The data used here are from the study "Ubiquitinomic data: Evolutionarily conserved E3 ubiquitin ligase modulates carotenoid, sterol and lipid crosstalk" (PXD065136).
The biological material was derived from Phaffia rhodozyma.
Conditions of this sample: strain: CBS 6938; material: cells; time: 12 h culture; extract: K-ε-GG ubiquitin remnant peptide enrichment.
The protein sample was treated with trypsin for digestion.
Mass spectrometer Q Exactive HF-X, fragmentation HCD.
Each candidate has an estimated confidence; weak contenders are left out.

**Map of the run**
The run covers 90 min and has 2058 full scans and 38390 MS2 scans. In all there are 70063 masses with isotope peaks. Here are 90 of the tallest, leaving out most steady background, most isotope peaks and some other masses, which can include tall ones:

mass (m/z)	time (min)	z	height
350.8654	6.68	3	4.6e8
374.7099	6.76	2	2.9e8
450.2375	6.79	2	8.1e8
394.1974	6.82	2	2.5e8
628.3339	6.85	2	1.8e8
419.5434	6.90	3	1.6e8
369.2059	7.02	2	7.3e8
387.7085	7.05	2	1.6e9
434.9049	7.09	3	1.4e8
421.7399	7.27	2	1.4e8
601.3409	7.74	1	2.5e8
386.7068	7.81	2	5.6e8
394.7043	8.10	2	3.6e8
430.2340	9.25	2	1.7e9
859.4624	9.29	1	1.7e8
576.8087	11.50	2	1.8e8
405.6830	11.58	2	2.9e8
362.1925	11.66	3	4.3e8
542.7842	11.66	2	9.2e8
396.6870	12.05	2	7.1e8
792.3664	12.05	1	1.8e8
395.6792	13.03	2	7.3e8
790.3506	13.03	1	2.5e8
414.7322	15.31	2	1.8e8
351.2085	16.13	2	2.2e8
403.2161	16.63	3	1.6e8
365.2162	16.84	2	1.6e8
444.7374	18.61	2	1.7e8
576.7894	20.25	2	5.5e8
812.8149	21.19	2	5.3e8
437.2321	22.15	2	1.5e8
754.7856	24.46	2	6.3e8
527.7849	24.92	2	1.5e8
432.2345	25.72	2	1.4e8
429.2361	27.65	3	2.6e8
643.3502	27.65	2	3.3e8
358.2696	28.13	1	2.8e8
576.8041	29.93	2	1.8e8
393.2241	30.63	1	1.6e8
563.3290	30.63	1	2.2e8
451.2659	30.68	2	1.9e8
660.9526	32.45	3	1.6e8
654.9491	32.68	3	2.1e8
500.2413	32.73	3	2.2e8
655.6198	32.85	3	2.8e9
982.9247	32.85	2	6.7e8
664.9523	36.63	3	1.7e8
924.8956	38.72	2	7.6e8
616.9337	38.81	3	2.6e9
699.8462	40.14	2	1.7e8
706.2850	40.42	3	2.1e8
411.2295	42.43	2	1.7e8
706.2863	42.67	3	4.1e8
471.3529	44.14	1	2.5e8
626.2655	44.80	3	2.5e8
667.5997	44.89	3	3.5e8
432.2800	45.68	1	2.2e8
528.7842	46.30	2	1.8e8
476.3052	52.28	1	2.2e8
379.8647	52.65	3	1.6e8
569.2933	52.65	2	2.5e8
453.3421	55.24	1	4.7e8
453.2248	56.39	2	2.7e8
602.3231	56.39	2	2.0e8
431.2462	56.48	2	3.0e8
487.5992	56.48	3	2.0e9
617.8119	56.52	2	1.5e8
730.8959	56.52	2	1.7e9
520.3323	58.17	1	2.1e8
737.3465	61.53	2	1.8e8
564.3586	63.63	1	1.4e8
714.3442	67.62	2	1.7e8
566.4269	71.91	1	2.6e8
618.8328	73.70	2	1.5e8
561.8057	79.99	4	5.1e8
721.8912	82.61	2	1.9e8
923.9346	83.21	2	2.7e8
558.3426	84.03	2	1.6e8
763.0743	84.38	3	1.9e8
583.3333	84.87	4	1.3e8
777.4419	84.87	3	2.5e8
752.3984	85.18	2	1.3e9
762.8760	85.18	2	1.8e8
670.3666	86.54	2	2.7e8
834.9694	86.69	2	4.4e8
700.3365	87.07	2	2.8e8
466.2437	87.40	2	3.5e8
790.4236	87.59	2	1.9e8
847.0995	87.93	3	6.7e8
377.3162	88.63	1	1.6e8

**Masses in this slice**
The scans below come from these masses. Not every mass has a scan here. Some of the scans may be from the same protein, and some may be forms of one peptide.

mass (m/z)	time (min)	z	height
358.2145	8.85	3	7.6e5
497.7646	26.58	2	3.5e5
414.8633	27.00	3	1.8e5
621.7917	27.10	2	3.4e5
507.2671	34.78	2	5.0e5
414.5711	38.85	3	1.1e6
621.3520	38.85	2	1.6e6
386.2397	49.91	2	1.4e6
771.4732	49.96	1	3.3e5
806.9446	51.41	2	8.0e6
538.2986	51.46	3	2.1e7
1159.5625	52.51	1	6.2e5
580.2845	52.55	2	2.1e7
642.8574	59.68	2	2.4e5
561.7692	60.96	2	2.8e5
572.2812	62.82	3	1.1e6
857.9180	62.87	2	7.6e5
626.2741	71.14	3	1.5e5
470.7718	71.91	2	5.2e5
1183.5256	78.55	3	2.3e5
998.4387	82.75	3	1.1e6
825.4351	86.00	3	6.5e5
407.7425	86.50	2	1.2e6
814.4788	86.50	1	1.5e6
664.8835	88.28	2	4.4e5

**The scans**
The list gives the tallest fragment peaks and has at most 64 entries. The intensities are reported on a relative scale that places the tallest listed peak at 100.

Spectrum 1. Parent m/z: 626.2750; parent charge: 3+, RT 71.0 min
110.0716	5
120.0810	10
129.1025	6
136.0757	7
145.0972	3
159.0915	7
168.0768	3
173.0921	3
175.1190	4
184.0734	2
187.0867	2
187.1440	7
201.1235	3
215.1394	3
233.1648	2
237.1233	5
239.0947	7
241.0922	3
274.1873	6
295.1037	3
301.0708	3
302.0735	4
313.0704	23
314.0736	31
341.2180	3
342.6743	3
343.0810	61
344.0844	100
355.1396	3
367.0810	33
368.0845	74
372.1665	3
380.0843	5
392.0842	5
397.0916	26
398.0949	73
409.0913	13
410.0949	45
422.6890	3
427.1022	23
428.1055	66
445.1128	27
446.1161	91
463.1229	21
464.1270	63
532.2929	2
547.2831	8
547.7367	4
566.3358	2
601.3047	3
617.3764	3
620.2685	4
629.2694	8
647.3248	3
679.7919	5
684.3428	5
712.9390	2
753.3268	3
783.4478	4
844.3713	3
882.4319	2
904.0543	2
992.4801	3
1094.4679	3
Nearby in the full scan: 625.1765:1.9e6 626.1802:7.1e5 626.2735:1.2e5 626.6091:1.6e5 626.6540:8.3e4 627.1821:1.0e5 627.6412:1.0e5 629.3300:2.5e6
Sequence: QGWFTYSYC[Carbamidomethyl]HGSEVR
Confidence: fairly confident, 90%
Fragment ions:
110.0716 → H immonium
120.0810 → F immonium
136.0757 → Y immonium
159.0915 → W immonium
168.0768 → b2-H2O
175.1190 → y1
237.1233 → y4-NH3++
274.1873 → y2
342.6743 → y6++
355.1396 → b3-NH3
372.1665 → b3
422.6890 → y7++
547.2831 → y5
547.7367 → y9++
620.2685 → p-H2O+++
629.2694 → y10++
679.7919 → y11++
684.3428 → y6
753.3268 → y12++
844.3713 → y7
1094.4679 → y9

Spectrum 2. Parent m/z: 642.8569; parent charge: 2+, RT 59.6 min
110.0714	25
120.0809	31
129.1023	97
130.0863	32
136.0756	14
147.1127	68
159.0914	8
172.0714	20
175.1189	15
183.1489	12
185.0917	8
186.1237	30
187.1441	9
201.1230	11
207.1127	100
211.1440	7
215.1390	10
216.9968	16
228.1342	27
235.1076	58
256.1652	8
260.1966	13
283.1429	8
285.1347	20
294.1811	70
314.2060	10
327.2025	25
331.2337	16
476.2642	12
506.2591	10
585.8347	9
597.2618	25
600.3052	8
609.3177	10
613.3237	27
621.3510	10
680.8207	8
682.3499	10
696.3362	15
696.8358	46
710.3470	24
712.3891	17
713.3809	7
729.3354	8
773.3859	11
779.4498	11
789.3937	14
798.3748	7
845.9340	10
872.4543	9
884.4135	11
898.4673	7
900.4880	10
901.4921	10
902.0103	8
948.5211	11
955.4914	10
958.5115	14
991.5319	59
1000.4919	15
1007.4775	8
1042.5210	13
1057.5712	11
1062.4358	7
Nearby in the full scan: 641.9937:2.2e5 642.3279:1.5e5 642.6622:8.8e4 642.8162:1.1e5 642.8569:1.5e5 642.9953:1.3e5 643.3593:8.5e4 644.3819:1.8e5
Sequence: [Carbamyl]-ALVQRPAPDFK
Confidence: fairly confident, 85%
Fragment ions:
120.0809 → F immonium
129.1023 → y1-H2O
130.0863 → y1-NH3
147.1127 → y1
228.1342 → b2
294.1811 → y2
327.2025 → b3
506.2591 → y4
585.8347 → y10++
779.4498 → b7
958.5115 → y8
991.5319 → b9
1057.5712 → y9

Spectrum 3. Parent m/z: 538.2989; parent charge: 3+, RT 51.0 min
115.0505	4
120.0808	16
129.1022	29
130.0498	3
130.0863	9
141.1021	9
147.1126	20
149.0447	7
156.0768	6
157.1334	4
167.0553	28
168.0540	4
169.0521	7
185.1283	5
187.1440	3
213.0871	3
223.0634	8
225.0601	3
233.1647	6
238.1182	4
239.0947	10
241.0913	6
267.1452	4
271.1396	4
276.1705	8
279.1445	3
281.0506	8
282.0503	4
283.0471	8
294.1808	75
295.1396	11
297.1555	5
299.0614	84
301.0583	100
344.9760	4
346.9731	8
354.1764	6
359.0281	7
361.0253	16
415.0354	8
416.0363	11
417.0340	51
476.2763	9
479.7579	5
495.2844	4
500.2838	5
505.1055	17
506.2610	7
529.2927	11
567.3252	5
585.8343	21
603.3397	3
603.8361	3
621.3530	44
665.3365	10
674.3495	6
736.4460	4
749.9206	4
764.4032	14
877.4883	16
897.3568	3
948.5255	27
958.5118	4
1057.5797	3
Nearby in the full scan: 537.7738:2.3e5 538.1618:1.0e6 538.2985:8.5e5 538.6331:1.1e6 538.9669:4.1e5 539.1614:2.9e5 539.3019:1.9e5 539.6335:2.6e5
Relative to scan 2, this peptide measures about 328.18 Da heavier. Shared peaks include scan 2's y1, y2, y4, y8, y9 and y10++.
Sequence: [Acetyl]-SK[GG]ALVQRPAPDFK
Confidence: confident, 99%
Fragment ions:
120.0808 → F immonium
129.1022 → y1-H2O
130.0498 → b1
130.0863 → y1-NH3
147.1126 → y1
276.1705 → y2-H2O
294.1808 → y2
354.1764 → b2-H2O
479.7579 → y8++
495.2844 → y12+++
506.2610 → y4
529.2927 → y9++
585.8343 → y10++
621.3530 → y11++
674.3495 → y6
958.5118 → y8
1057.5797 → y9

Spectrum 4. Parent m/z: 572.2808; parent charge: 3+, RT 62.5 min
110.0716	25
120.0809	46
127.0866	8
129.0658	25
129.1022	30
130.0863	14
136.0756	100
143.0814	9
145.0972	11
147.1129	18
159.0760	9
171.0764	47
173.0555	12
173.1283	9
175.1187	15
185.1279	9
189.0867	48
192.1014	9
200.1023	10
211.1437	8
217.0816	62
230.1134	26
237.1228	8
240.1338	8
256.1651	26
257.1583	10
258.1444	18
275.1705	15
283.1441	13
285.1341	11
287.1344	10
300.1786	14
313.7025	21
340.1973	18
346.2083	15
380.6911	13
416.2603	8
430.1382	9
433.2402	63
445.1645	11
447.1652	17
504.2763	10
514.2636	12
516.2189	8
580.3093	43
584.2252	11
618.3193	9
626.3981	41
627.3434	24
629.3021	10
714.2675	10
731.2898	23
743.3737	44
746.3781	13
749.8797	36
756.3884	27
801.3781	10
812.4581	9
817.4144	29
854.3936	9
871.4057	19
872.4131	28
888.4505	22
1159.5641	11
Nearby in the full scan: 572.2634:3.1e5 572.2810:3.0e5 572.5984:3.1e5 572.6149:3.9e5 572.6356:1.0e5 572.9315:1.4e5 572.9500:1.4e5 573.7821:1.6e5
Sequence: TDPK[GG]SSLEYFSAQK
Confidence: confident, 99%
Fragment ions:
120.0809 → F immonium
129.1022 → y1-H2O
130.0863 → y1-NH3
136.0756 → Y immonium
147.1129 → y1
159.0760 → internal SA
189.0867 → a2
200.1023 → internal AQ
217.0816 → b2
257.1583 → y2-H2O
258.1444 → y2-NH3
275.1705 → y2
287.1344 → internal SAQ
340.1973 → internal PK[GG]
346.2083 → y3
433.2402 → y4
514.2636 → internal PK[GG]SS
580.3093 → y5
627.3434 → internal PK[GG]SSL
743.3737 → y6
749.8797 → y12++
756.3884 → internal PK[GG]SSLE
872.4131 → y7
1159.5641 → y10
Another precursor seems to contribute: KPMTDDLTGEPLIQR/3 at m/z 571.97, with y1 175.1187, y3 416.2603, y5 626.3981, b7 801.3781, y7 812.4581

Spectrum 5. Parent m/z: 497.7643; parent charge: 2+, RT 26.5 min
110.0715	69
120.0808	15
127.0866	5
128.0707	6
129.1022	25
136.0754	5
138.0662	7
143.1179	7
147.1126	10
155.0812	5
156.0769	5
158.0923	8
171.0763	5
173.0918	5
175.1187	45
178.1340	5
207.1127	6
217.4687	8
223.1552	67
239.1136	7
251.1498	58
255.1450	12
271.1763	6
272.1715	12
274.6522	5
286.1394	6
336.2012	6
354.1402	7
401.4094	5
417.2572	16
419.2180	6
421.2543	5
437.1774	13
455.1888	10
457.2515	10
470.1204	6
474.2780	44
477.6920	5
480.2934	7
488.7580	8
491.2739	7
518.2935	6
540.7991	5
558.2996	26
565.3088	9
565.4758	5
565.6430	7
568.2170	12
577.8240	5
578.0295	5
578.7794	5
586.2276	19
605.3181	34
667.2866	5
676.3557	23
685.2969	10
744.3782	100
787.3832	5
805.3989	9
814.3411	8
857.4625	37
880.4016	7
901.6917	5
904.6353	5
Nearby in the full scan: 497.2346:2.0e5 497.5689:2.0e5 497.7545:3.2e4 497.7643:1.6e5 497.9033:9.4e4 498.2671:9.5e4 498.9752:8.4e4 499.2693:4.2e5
Sequence: HLWTANPR
Confidence: confident, 99%
Fragment ions:
110.0715 → H immonium
155.0812 → internal TA-H2O
158.0923 → y1-NH3
173.0918 → internal TA
175.1187 → y1
223.1552 → a2
251.1498 → b2
255.1450 → y2-NH3
272.1715 → y2
419.2180 → b3-H2O
457.2515 → y4
488.7580 → p-H2O++
558.2996 → y5
744.3782 → y6
857.4625 → y7

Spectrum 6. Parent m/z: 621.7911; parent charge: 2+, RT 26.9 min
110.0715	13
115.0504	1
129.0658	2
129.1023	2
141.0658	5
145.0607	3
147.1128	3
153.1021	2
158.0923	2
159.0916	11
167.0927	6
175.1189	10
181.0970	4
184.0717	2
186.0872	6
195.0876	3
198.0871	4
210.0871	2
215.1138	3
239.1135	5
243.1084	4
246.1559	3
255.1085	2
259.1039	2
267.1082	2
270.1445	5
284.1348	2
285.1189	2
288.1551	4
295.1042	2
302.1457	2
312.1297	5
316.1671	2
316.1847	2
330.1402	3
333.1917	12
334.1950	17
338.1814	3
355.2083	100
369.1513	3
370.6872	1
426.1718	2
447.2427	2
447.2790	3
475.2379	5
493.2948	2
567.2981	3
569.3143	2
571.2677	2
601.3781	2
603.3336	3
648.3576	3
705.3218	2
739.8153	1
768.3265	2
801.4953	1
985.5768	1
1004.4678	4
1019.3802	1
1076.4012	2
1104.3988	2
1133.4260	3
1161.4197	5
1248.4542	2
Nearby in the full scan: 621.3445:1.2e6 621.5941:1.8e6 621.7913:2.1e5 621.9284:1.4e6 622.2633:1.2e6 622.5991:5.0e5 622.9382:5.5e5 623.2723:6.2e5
Sequence: THAEVWEEGGK
Confidence: fairly confident, 90%
Fragment ions:
110.0715 → H immonium
129.1023 → y1-H2O
147.1128 → y1
159.0916 → W immonium
239.1135 → b2
571.2677 → y10++
705.3218 → y6
1004.4678 → y9

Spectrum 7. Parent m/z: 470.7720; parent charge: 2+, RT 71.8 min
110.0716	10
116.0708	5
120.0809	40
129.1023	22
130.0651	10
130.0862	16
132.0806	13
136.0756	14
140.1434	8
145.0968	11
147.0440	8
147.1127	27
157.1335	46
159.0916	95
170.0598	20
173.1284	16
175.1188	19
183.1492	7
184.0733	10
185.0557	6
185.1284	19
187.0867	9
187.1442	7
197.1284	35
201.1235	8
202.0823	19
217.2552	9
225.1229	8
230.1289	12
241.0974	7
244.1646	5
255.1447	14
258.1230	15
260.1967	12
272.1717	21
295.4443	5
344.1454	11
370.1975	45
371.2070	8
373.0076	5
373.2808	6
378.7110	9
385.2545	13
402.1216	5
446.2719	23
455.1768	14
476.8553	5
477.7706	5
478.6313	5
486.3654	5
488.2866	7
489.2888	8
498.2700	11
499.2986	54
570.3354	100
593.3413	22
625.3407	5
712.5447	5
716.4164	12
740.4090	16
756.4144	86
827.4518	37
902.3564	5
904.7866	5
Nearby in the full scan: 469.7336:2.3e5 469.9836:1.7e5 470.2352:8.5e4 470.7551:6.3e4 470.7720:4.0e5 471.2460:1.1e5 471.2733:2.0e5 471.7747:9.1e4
Sequence: LAWANLPR
Confidence: confident, 99%
Fragment ions:
157.1335 → a2
159.0916 → W immonium
175.1188 → y1
185.1284 → b2
230.1289 → internal AW-CO
255.1447 → y2-NH3
258.1230 → internal AW
272.1717 → y2
370.1975 → y6-NH3++
371.2070 → b3
378.7110 → y6++
385.2545 → y3
499.2986 → y4
570.3354 → y5
756.4144 → y6
827.4518 → y7

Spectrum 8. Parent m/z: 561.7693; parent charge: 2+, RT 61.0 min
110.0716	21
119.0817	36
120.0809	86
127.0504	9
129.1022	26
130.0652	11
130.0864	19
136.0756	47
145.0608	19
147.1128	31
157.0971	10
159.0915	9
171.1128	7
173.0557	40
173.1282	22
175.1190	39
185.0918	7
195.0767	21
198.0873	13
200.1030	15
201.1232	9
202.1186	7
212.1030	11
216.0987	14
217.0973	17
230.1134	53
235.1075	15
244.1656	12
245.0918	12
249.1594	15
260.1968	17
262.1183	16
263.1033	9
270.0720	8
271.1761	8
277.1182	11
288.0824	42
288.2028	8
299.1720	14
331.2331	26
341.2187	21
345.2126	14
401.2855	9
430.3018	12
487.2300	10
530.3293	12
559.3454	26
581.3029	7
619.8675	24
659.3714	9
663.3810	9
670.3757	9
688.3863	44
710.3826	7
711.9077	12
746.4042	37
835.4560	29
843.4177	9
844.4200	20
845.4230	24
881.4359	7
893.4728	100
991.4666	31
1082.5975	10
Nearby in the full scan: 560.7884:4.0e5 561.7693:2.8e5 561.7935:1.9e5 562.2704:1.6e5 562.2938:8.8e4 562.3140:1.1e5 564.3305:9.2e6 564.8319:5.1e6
Sequence: DGDFEEVALK
Confidence: confident, 99%
Fragment ions:
120.0809 → F immonium
129.1022 → y1-H2O
130.0864 → y1-NH3
145.0608 → a2
147.1128 → y1
173.0557 → b2
260.1968 → y2
270.0720 → b3-H2O
288.0824 → b3
331.2331 → y3
430.3018 → y4
559.3454 → y5
670.3757 → y6-H2O
688.3863 → y6
835.4560 → y7
Another precursor seems to contribute: TQFSEELIR/2 at m/z 561.79, with y1 175.1190, b2 230.1134, y2 288.2028, y3 401.2855, y4 530.3293, y5 659.3714, y6 746.4042, y7 893.4728

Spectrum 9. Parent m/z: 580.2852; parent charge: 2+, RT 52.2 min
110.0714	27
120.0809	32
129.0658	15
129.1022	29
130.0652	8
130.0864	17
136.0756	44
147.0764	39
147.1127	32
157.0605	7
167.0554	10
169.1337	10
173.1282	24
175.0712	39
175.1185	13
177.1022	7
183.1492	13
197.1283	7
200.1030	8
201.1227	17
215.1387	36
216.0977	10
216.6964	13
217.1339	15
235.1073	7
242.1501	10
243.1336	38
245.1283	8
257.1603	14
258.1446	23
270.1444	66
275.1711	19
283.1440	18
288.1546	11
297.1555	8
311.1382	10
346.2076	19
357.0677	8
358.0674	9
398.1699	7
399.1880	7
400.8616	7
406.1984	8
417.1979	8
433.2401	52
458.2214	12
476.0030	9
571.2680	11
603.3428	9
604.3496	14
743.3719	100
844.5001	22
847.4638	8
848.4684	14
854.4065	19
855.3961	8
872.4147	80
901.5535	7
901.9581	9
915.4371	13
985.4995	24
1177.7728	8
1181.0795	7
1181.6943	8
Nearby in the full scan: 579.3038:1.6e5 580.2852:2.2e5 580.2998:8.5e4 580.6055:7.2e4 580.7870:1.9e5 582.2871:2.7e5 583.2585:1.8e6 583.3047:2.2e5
Against scan 4, this peptide measures about 555.26 Da lighter. The peaks in common include that scan's y1, y2, y3, y4, y6 and y7.
Sequence: SSLEYFSAQK
Confidence: confident, 99%
Fragment ions:
120.0809 → F immonium
129.1022 → y1-H2O
130.0864 → y1-NH3
136.0756 → Y immonium
147.0764 → a2
147.1127 → y1
157.0605 → b2-H2O
173.1282 → internal SL-CO
175.0712 → b2
200.1030 → internal AQ
201.1227 → internal SL
215.1387 → internal LE-CO
235.1073 → internal FS
243.1336 → internal LE
257.1603 → y2-H2O
258.1446 → y2-NH3
270.1444 → b3-H2O
275.1711 → y2
283.1440 → internal YF-CO
288.1546 → b3
311.1382 → internal YF
346.2076 → y3
398.1699 → internal YFS
399.1880 → b4-H2O
406.1984 → internal LEY
417.1979 → b4
433.2401 → y4
743.3719 → y6
854.4065 → y7-H2O
872.4147 → y7
985.4995 → y8

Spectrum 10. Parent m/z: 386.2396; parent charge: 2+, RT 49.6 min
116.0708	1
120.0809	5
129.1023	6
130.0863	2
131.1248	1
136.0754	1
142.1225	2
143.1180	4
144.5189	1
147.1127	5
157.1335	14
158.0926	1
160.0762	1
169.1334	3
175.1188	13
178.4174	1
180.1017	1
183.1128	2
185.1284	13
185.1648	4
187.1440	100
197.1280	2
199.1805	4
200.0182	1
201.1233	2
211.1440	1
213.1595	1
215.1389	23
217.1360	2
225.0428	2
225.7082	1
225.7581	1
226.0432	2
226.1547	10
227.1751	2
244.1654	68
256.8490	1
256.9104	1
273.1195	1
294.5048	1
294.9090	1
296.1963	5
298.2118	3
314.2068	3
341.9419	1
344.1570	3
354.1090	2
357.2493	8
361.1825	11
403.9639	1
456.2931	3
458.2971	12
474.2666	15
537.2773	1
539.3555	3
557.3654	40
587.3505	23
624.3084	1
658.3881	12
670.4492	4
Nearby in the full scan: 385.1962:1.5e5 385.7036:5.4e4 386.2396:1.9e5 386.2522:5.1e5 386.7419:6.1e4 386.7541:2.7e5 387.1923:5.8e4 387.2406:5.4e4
Sequence: LALLADR
Confidence: fairly confident, 95%
Fragment ions:
157.1335 → a2
158.0926 → y1-NH3
175.1188 → y1
185.1284 → b2
273.1195 → y2-NH3
298.2118 → b3
344.1570 → y3-NH3
361.1825 → y3
474.2666 → y4
587.3505 → y5
658.3881 → y6
Another precursor seems to contribute: TLVTLPK/2 at m/z 386.25, with y1 147.1127, b2 215.1389, y2 244.1654, b3 314.2068, y3 357.2493, y4 458.2971, y5 557.3654, y6 670.4492

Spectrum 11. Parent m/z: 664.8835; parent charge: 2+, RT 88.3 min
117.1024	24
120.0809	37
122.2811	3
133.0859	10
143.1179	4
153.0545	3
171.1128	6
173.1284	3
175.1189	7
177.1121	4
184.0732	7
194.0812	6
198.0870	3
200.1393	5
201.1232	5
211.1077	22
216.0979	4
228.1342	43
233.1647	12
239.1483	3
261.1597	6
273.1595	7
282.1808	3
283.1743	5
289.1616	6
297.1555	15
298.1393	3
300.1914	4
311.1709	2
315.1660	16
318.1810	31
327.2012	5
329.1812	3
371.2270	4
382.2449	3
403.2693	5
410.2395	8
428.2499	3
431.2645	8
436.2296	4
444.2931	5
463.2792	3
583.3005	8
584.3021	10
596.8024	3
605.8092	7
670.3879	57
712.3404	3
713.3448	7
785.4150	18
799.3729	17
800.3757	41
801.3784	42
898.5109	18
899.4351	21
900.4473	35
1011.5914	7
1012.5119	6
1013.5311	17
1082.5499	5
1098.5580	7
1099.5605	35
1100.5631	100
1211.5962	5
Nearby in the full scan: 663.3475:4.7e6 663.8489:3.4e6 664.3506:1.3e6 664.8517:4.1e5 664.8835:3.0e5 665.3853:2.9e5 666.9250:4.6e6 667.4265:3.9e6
Sequence: GLFIIDPEGIVR
Confidence: confident, 99%
Fragment ions:
120.0809 → F immonium
143.1179 → a2
171.1128 → b2
175.1189 → y1
318.1810 → b3
403.2693 → a4
431.2645 → b4
444.2931 → y4
670.3879 → y6
785.4150 → y7
1011.5914 → y9
Another precursor seems to contribute: VQSLVSEFFGGR/2 at m/z 663.35, with b2 228.1342, y3 289.1616, b3 315.1660, b4 428.2499, y4 436.2296, y5 583.3005, y6 712.3404, y7 799.3729, y10 1098.5580

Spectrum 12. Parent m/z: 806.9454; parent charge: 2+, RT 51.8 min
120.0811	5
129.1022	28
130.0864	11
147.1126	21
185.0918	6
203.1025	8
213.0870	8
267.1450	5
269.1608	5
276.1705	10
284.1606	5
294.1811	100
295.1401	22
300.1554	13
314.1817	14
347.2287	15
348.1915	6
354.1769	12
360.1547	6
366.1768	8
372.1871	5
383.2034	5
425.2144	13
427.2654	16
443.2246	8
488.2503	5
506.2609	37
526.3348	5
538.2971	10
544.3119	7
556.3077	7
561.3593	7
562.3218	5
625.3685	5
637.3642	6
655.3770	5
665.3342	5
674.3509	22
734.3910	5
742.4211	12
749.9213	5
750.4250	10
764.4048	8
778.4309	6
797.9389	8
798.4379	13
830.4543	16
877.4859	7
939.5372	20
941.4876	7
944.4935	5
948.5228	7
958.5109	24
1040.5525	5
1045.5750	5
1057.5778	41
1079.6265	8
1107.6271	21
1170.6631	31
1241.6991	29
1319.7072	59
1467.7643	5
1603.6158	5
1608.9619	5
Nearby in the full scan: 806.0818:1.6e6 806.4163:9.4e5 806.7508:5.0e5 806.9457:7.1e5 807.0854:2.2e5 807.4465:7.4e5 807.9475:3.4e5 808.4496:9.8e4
The same neutral mass as scan 3, at another charge. Recurring here: that scan's y1, y2, y4, y6, y8 and y9.
Sequence: [Acetyl]-SK[GG]ALVQRPAPDFK
Confidence: confident, 99%
Fragment ions:
120.0811 → F immonium
129.1022 → y1-H2O
130.0864 → y1-NH3
147.1126 → y1
185.0918 → internal PD-CO
213.0870 → internal PD
276.1705 → y2-H2O
294.1811 → y2
314.1817 → internal K[GG]A
354.1769 → b2-H2O
360.1547 → internal PDF
372.1871 → b2
425.2144 → b3-H2O
427.2654 → internal K[GG]AL
443.2246 → b3
488.2503 → y4-H2O
506.2609 → y4
526.3348 → internal K[GG]ALV
538.2971 → b4-H2O
556.3077 → b4
637.3642 → b5-H2O
655.3770 → b5
674.3509 → y6
742.4211 → y12++
797.9389 → p-H2O++
798.4379 → p-NH3++
830.4543 → y7
939.5372 → b7
941.4876 → y8-NH3
958.5109 → y8
1040.5525 → y9-NH3
1057.5778 → y9
1079.6265 → a9
1107.6271 → b9
1170.6631 → y10
1241.6991 → y11
1319.7072 → b11

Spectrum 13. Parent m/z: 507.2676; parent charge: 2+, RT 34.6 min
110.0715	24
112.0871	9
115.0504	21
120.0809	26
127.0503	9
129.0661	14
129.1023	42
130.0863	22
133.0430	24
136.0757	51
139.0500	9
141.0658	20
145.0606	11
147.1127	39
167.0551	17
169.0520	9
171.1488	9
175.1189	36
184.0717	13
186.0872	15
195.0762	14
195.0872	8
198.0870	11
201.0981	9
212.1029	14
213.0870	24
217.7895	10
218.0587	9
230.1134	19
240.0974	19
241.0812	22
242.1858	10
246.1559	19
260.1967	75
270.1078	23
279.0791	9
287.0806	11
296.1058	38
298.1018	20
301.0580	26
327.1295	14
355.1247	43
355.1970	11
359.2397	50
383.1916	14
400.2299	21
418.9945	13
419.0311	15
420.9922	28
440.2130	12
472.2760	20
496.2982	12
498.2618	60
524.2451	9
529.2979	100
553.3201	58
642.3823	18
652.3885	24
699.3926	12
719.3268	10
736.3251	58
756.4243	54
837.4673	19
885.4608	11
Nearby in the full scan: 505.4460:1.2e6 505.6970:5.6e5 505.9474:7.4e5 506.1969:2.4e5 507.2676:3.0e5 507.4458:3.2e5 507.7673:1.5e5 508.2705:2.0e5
Sequence: QEGGLGPDLK
Confidence: confident, 99%
Fragment ions:
115.0504 → internal GG
129.1023 → y1-H2O
130.0863 → y1-NH3
147.1127 → y1
213.0870 → internal PD
230.1134 → a2
240.0974 → b2-H2O
241.0812 → b2-NH3
242.1858 → y2-H2O
260.1967 → y2
270.1078 → internal GPD
298.1018 → b3-NH3
355.1247 → b4-NH3
383.1916 → internal LGPD
472.2760 → y4
498.2618 → p-H2O++
524.2451 → b6-H2O
529.2979 → y5
642.3823 → y6
736.3251 → b8-H2O
756.4243 → y8
885.4608 → y9

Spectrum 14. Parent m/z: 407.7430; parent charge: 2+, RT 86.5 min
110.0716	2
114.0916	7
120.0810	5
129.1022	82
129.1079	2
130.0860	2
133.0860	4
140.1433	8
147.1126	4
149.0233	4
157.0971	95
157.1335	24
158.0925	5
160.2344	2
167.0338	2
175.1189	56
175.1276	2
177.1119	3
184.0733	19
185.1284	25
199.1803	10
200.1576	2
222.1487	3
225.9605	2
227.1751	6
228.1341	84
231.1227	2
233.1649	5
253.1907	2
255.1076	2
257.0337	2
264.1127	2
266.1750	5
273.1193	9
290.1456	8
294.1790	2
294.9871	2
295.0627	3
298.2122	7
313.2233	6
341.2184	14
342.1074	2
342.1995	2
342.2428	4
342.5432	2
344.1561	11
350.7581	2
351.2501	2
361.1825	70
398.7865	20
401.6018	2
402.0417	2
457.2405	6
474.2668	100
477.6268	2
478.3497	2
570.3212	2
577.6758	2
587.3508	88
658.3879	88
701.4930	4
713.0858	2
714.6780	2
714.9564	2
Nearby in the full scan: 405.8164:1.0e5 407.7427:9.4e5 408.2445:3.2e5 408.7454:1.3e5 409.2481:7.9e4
Compared with scan 10, this peptide measures about 43.01 Da heavier. The peaks in common include that scan's y1, y3, y4, y5 and y6. Moved by the same mass: that scan's b2 to 228.1341, b3 to 341.2184.
Sequence: [Carbamyl]-LALLADR
Confidence: fairly confident, 85%
Fragment ions:
129.1022 → a1
157.0971 → b1
157.1335 → internal AL-CO
158.0925 → y1-NH3
175.1189 → y1
185.1284 → internal AL
199.1803 → internal LL-CO
227.1751 → internal LL
228.1341 → b2
273.1193 → y2-NH3
290.1456 → y2
294.1790 → y5++
298.2122 → internal ALL
313.2233 → a3
341.2184 → b3
344.1561 → y3-NH3
361.1825 → y3
457.2405 → y4-NH3
474.2668 → y4
570.3212 → y5-NH3
587.3508 → y5
658.3879 → y6

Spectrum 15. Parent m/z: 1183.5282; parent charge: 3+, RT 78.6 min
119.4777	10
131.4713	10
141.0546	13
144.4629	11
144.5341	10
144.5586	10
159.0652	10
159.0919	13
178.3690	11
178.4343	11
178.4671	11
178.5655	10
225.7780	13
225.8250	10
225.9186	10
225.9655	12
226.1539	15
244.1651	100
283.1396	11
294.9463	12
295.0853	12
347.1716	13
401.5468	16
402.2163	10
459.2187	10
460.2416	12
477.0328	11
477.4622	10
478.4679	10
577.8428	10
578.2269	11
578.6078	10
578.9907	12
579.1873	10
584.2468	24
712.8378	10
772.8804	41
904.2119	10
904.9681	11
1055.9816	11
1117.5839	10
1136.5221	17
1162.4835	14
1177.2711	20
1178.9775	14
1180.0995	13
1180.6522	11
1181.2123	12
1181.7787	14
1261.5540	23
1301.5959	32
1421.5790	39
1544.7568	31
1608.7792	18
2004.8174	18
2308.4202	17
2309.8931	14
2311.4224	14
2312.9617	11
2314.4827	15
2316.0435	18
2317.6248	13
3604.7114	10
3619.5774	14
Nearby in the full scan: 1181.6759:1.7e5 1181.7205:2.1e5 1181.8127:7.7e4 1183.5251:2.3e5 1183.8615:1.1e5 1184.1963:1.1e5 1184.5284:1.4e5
Sequence: AFQFTDEHGEVC[Carbamidomethyl]PANWDPESNNSTIK[GG]TDPK
Confidence: fairly confident, 90%
Fragment ions:
159.0919 → W immonium
226.1539 → y2-H2O
244.1651 → y2
283.1396 → internal PAN
347.1716 → b3
459.2187 → internal K[GG]TD
460.2416 → y4
584.2468 → internal PANWD
772.8804 → y13++
1055.9816 → y18-NH3++
1117.5839 → y9
1162.4835 → b10
1261.5540 → b11
1421.5790 → b12
1544.7568 → y13
2004.8174 → b17

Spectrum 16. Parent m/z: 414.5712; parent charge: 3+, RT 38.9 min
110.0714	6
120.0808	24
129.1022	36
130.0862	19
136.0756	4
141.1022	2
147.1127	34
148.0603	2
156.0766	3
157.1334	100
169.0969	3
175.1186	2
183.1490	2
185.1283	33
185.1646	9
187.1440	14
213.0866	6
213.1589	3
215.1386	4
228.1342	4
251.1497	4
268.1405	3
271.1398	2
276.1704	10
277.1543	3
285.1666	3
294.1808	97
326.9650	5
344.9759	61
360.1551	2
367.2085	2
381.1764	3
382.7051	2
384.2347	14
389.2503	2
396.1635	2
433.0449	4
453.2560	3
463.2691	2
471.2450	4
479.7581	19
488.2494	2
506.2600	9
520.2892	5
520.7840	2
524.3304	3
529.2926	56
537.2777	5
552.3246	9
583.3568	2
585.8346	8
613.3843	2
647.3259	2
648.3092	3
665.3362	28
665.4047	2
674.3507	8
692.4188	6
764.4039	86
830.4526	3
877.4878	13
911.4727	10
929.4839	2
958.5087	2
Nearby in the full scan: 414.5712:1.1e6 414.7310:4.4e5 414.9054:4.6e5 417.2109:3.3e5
Compared with scan 2, this peptide measures about 43.01 Da lighter. Shared peaks include that scan's y1, y2, y4, y8 and y10++. Shifted by that mass: scan 2's b2 to 185.1283.
Sequence: ALVQRPAPDFK
Confidence: confident, 99%
Fragment ions:
120.0808 → F immonium
129.1022 → y1-H2O
130.0862 → y1-NH3
141.1022 → internal PA-CO
147.1127 → y1
157.1334 → a2
169.0969 → internal PA
185.1283 → b2
185.1646 → internal LV-CO
213.0866 → internal PD
213.1589 → internal LV
228.1342 → internal VQ
276.1704 → b5-NH3++
277.1543 → y2-NH3
285.1666 → internal QR
294.1808 → y2
360.1551 → internal PDF
381.1764 → internal PAPD
384.2347 → internal VQR
453.2560 → internal QRPA
471.2450 → y8-NH3++
479.7581 → y8++
488.2494 → y4-H2O
506.2600 → y4
520.2892 → y9-H2O++
520.7840 → y9-NH3++
529.2926 → y9++
585.8346 → y10++
665.4047 → b6
674.3507 → y6
830.4526 → y7
958.5087 → y8

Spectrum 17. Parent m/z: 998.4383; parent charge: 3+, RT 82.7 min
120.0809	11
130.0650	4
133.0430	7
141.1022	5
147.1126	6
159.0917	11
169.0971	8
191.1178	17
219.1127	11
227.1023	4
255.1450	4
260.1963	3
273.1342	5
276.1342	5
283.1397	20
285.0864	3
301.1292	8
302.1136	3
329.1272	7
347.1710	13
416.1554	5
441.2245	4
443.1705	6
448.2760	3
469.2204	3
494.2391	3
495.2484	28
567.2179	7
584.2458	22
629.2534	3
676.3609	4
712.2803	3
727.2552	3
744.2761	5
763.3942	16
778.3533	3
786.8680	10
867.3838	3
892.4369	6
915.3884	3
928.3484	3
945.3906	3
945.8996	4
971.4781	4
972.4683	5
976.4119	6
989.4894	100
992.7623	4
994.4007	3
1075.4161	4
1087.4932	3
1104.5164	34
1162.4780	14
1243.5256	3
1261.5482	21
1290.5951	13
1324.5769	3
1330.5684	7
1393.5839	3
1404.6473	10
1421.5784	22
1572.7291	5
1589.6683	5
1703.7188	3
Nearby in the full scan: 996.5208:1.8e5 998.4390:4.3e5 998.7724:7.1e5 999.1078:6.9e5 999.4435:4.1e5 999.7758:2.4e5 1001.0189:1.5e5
Against scan 15, the neutral mass is about 555.27 Da lighter. Shared peaks include scan 15's b3, b10, b11 and b12. Shifted by that mass, divided by the ion's charge: scan 15's y13 to 989.4894 (y9 here), y13++ to 495.2484 (y9++ here).
Sequence: AFQFTDEHGEVC[Carbamidomethyl]PANWDPESNNSTIK
Confidence: confident, 99%
Fragment ions:
120.0809 → F immonium
133.0430 → C(cam) immonium
141.1022 → internal PA-CO
147.1126 → y1
159.0917 → W immonium
169.0971 → internal PA
191.1178 → a2
219.1127 → b2
227.1023 → internal PE
260.1963 → y2
273.1342 → internal NW-CO
276.1342 → internal FQ
283.1397 → internal PAN
301.1292 → internal NW
302.1136 → internal WD
329.1272 → internal C[Carbamidomethyl]PA
347.1710 → b3
416.1554 → internal NWD
443.1705 → internal C[Carbamidomethyl]PAN
448.2760 → y4
469.2204 → internal PANW
494.2391 → b4
495.2484 → y9++
584.2458 → internal PANWD
629.2534 → internal PESNNS
676.3609 → y6
763.3942 → y7
778.3533 → y14-NH3++
786.8680 → y14++
892.4369 → y8
945.3906 → b16++
945.8996 → b16++ isotope
971.4781 → y9-H2O
972.4683 → y9-NH3
976.4119 → b8
989.4894 → y9
992.7623 → p-NH3+++
994.4007 → b17-NH3++
1087.4932 → y10-NH3
1104.5164 → y10
1162.4780 → b10
1261.5482 → b11
1290.5951 → y11
1393.5839 → a12
1404.6473 → y12
1421.5784 → b12
1572.7291 → y14
1589.6683 → b14
1703.7188 → b15

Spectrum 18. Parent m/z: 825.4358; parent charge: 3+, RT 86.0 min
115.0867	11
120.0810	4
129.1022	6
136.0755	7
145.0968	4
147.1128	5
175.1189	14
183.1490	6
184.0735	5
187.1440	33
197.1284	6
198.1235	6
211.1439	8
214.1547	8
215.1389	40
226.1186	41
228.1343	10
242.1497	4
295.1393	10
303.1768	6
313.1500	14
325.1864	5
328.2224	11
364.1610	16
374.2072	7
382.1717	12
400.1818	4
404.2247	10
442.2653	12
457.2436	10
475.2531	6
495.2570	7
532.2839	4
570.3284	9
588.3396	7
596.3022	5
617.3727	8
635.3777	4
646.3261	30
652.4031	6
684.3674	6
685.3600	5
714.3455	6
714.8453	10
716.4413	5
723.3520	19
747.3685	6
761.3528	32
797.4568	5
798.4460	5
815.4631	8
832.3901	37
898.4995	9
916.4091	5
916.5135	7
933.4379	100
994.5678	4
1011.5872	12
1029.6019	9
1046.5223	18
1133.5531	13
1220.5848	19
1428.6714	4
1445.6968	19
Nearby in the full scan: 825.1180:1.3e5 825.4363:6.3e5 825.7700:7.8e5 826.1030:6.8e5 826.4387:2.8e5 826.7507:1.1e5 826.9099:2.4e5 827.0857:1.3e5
Sequence: TLLNPLYTLPQSSITADNQTQR
Confidence: confident, 99%
Fragment ions:
136.0755 → Y immonium
175.1189 → y1
183.1490 → internal PL-CO
187.1440 → a2
197.1284 → b2-H2O
198.1235 → internal PQ-CO
211.1439 → internal PL
215.1389 → b2
226.1186 → internal PQ
228.1343 → internal LN
295.1393 → internal PQS-H2O
303.1768 → y2
313.1500 → internal PQS
325.1864 → internal LNP
328.2224 → b3
374.2072 → internal PLY
400.1818 → internal PQSS
404.2247 → y3
442.2653 → b4
475.2531 → internal PLYT
532.2839 → y4
588.3396 → internal PLYTL
635.3777 → b6-NH3
646.3261 → y5
652.4031 → b6
714.3455 → y13-H2O++
714.8453 → y13-NH3++
723.3520 → y13++
761.3528 → y6
797.4568 → b7-H2O
798.4460 → b7-NH3
815.4631 → b7
832.3901 → y7
898.4995 → b8-H2O
916.4091 → y8-NH3
916.5135 → b8
933.4379 → y8
1011.5872 → b9-H2O
1029.6019 → b9
1046.5223 → y9
1133.5531 → y10
1220.5848 → y11
1428.6714 → y13-NH3
1445.6968 → y13

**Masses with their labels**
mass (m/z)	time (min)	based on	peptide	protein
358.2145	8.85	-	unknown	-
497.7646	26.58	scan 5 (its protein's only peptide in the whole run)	HLWTANPR	DNA 3'-5' helicase (A0A0F7SVX4) (rests on one peptide)
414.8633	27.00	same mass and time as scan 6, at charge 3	THAEVWEEGGK	FOG: FHA domain (A0A0F7SUG3)
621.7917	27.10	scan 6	THAEVWEEGGK	FOG: FHA domain (A0A0F7SUG3)
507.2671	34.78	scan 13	QEGGLGPDLK	thioredoxin-dependent peroxiredoxin (A0A0F7SNG0)
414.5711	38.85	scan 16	ALVQRPAPDFK	thioredoxin-dependent peroxiredoxin (A0A0F7SNG0)
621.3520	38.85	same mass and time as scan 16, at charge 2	ALVQRPAPDFK	thioredoxin-dependent peroxiredoxin (A0A0F7SNG0)
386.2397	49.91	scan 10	LALLADR	thioredoxin-dependent peroxiredoxin (A0A0F7SNG0)
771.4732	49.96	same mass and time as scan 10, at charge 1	LALLADR	thioredoxin-dependent peroxiredoxin (A0A0F7SNG0)
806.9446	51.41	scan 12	[Acetyl]-SK[GG]ALVQRPAPDFK	thioredoxin-dependent peroxiredoxin (A0A0F7SNG0)
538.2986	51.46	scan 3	[Acetyl]-SK[GG]ALVQRPAPDFK	thioredoxin-dependent peroxiredoxin (A0A0F7SNG0)
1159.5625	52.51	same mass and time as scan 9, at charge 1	SSLEYFSAQK	thioredoxin-dependent peroxiredoxin (A0A0F7SNG0)
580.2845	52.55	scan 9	SSLEYFSAQK	thioredoxin-dependent peroxiredoxin (A0A0F7SNG0)
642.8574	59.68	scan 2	[Carbamyl]-ALVQRPAPDFK	thioredoxin-dependent peroxiredoxin (A0A0F7SNG0)
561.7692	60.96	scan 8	DGDFEEVALK	thioredoxin-dependent peroxiredoxin (A0A0F7SNG0)
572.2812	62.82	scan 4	TDPK[GG]SSLEYFSAQK	thioredoxin-dependent peroxiredoxin (A0A0F7SNG0)
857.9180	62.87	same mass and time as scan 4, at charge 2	TDPK[GG]SSLEYFSAQK	thioredoxin-dependent peroxiredoxin (A0A0F7SNG0)
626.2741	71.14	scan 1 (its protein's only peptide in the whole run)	QGWFTYSYC[Carbamidomethyl]HGSEVR	Protein OS-9 homolog (A0A0F7SPX8) (rests on one peptide)
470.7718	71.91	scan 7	LAWANLPR	thioredoxin-dependent peroxiredoxin (A0A0F7SNG0)
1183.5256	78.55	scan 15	AFQFTDEHGEVC[Carbamidomethyl]PANWDPESNNSTIK[GG]TDPK	thioredoxin-dependent peroxiredoxin (A0A0F7SNG0)
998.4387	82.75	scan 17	AFQFTDEHGEVC[Carbamidomethyl]PANWDPESNNSTIK	thioredoxin-dependent peroxiredoxin (A0A0F7SNG0)
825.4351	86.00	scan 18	TLLNPLYTLPQSSITADNQTQR	FOG: FHA domain (A0A0F7SUG3)
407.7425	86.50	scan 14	[Carbamyl]-LALLADR	thioredoxin-dependent peroxiredoxin (A0A0F7SNG0)
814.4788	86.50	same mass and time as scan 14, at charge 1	[Carbamyl]-LALLADR	thioredoxin-dependent peroxiredoxin (A0A0F7SNG0)
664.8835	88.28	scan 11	GLFIIDPEGIVR	a variant or close relative of thioredoxin-dependent peroxiredoxin (A0A0F7SNG0)

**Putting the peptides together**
- Scans 2, 3, 4, 7, 8, 9, 10, 11, 12, 13, 14, 15, 16 and 17: 11 peptides of thioredoxin-dependent peroxiredoxin (A0A0F7SNG0, Phaffia rhodozyma) or of its close relatives.
- Scans 6 and 18: 2 peptides of FOG: FHA domain (A0A0F7SUG3, Phaffia rhodozyma). These scans cover residues 80-90 and 709-730 of its 869 residues.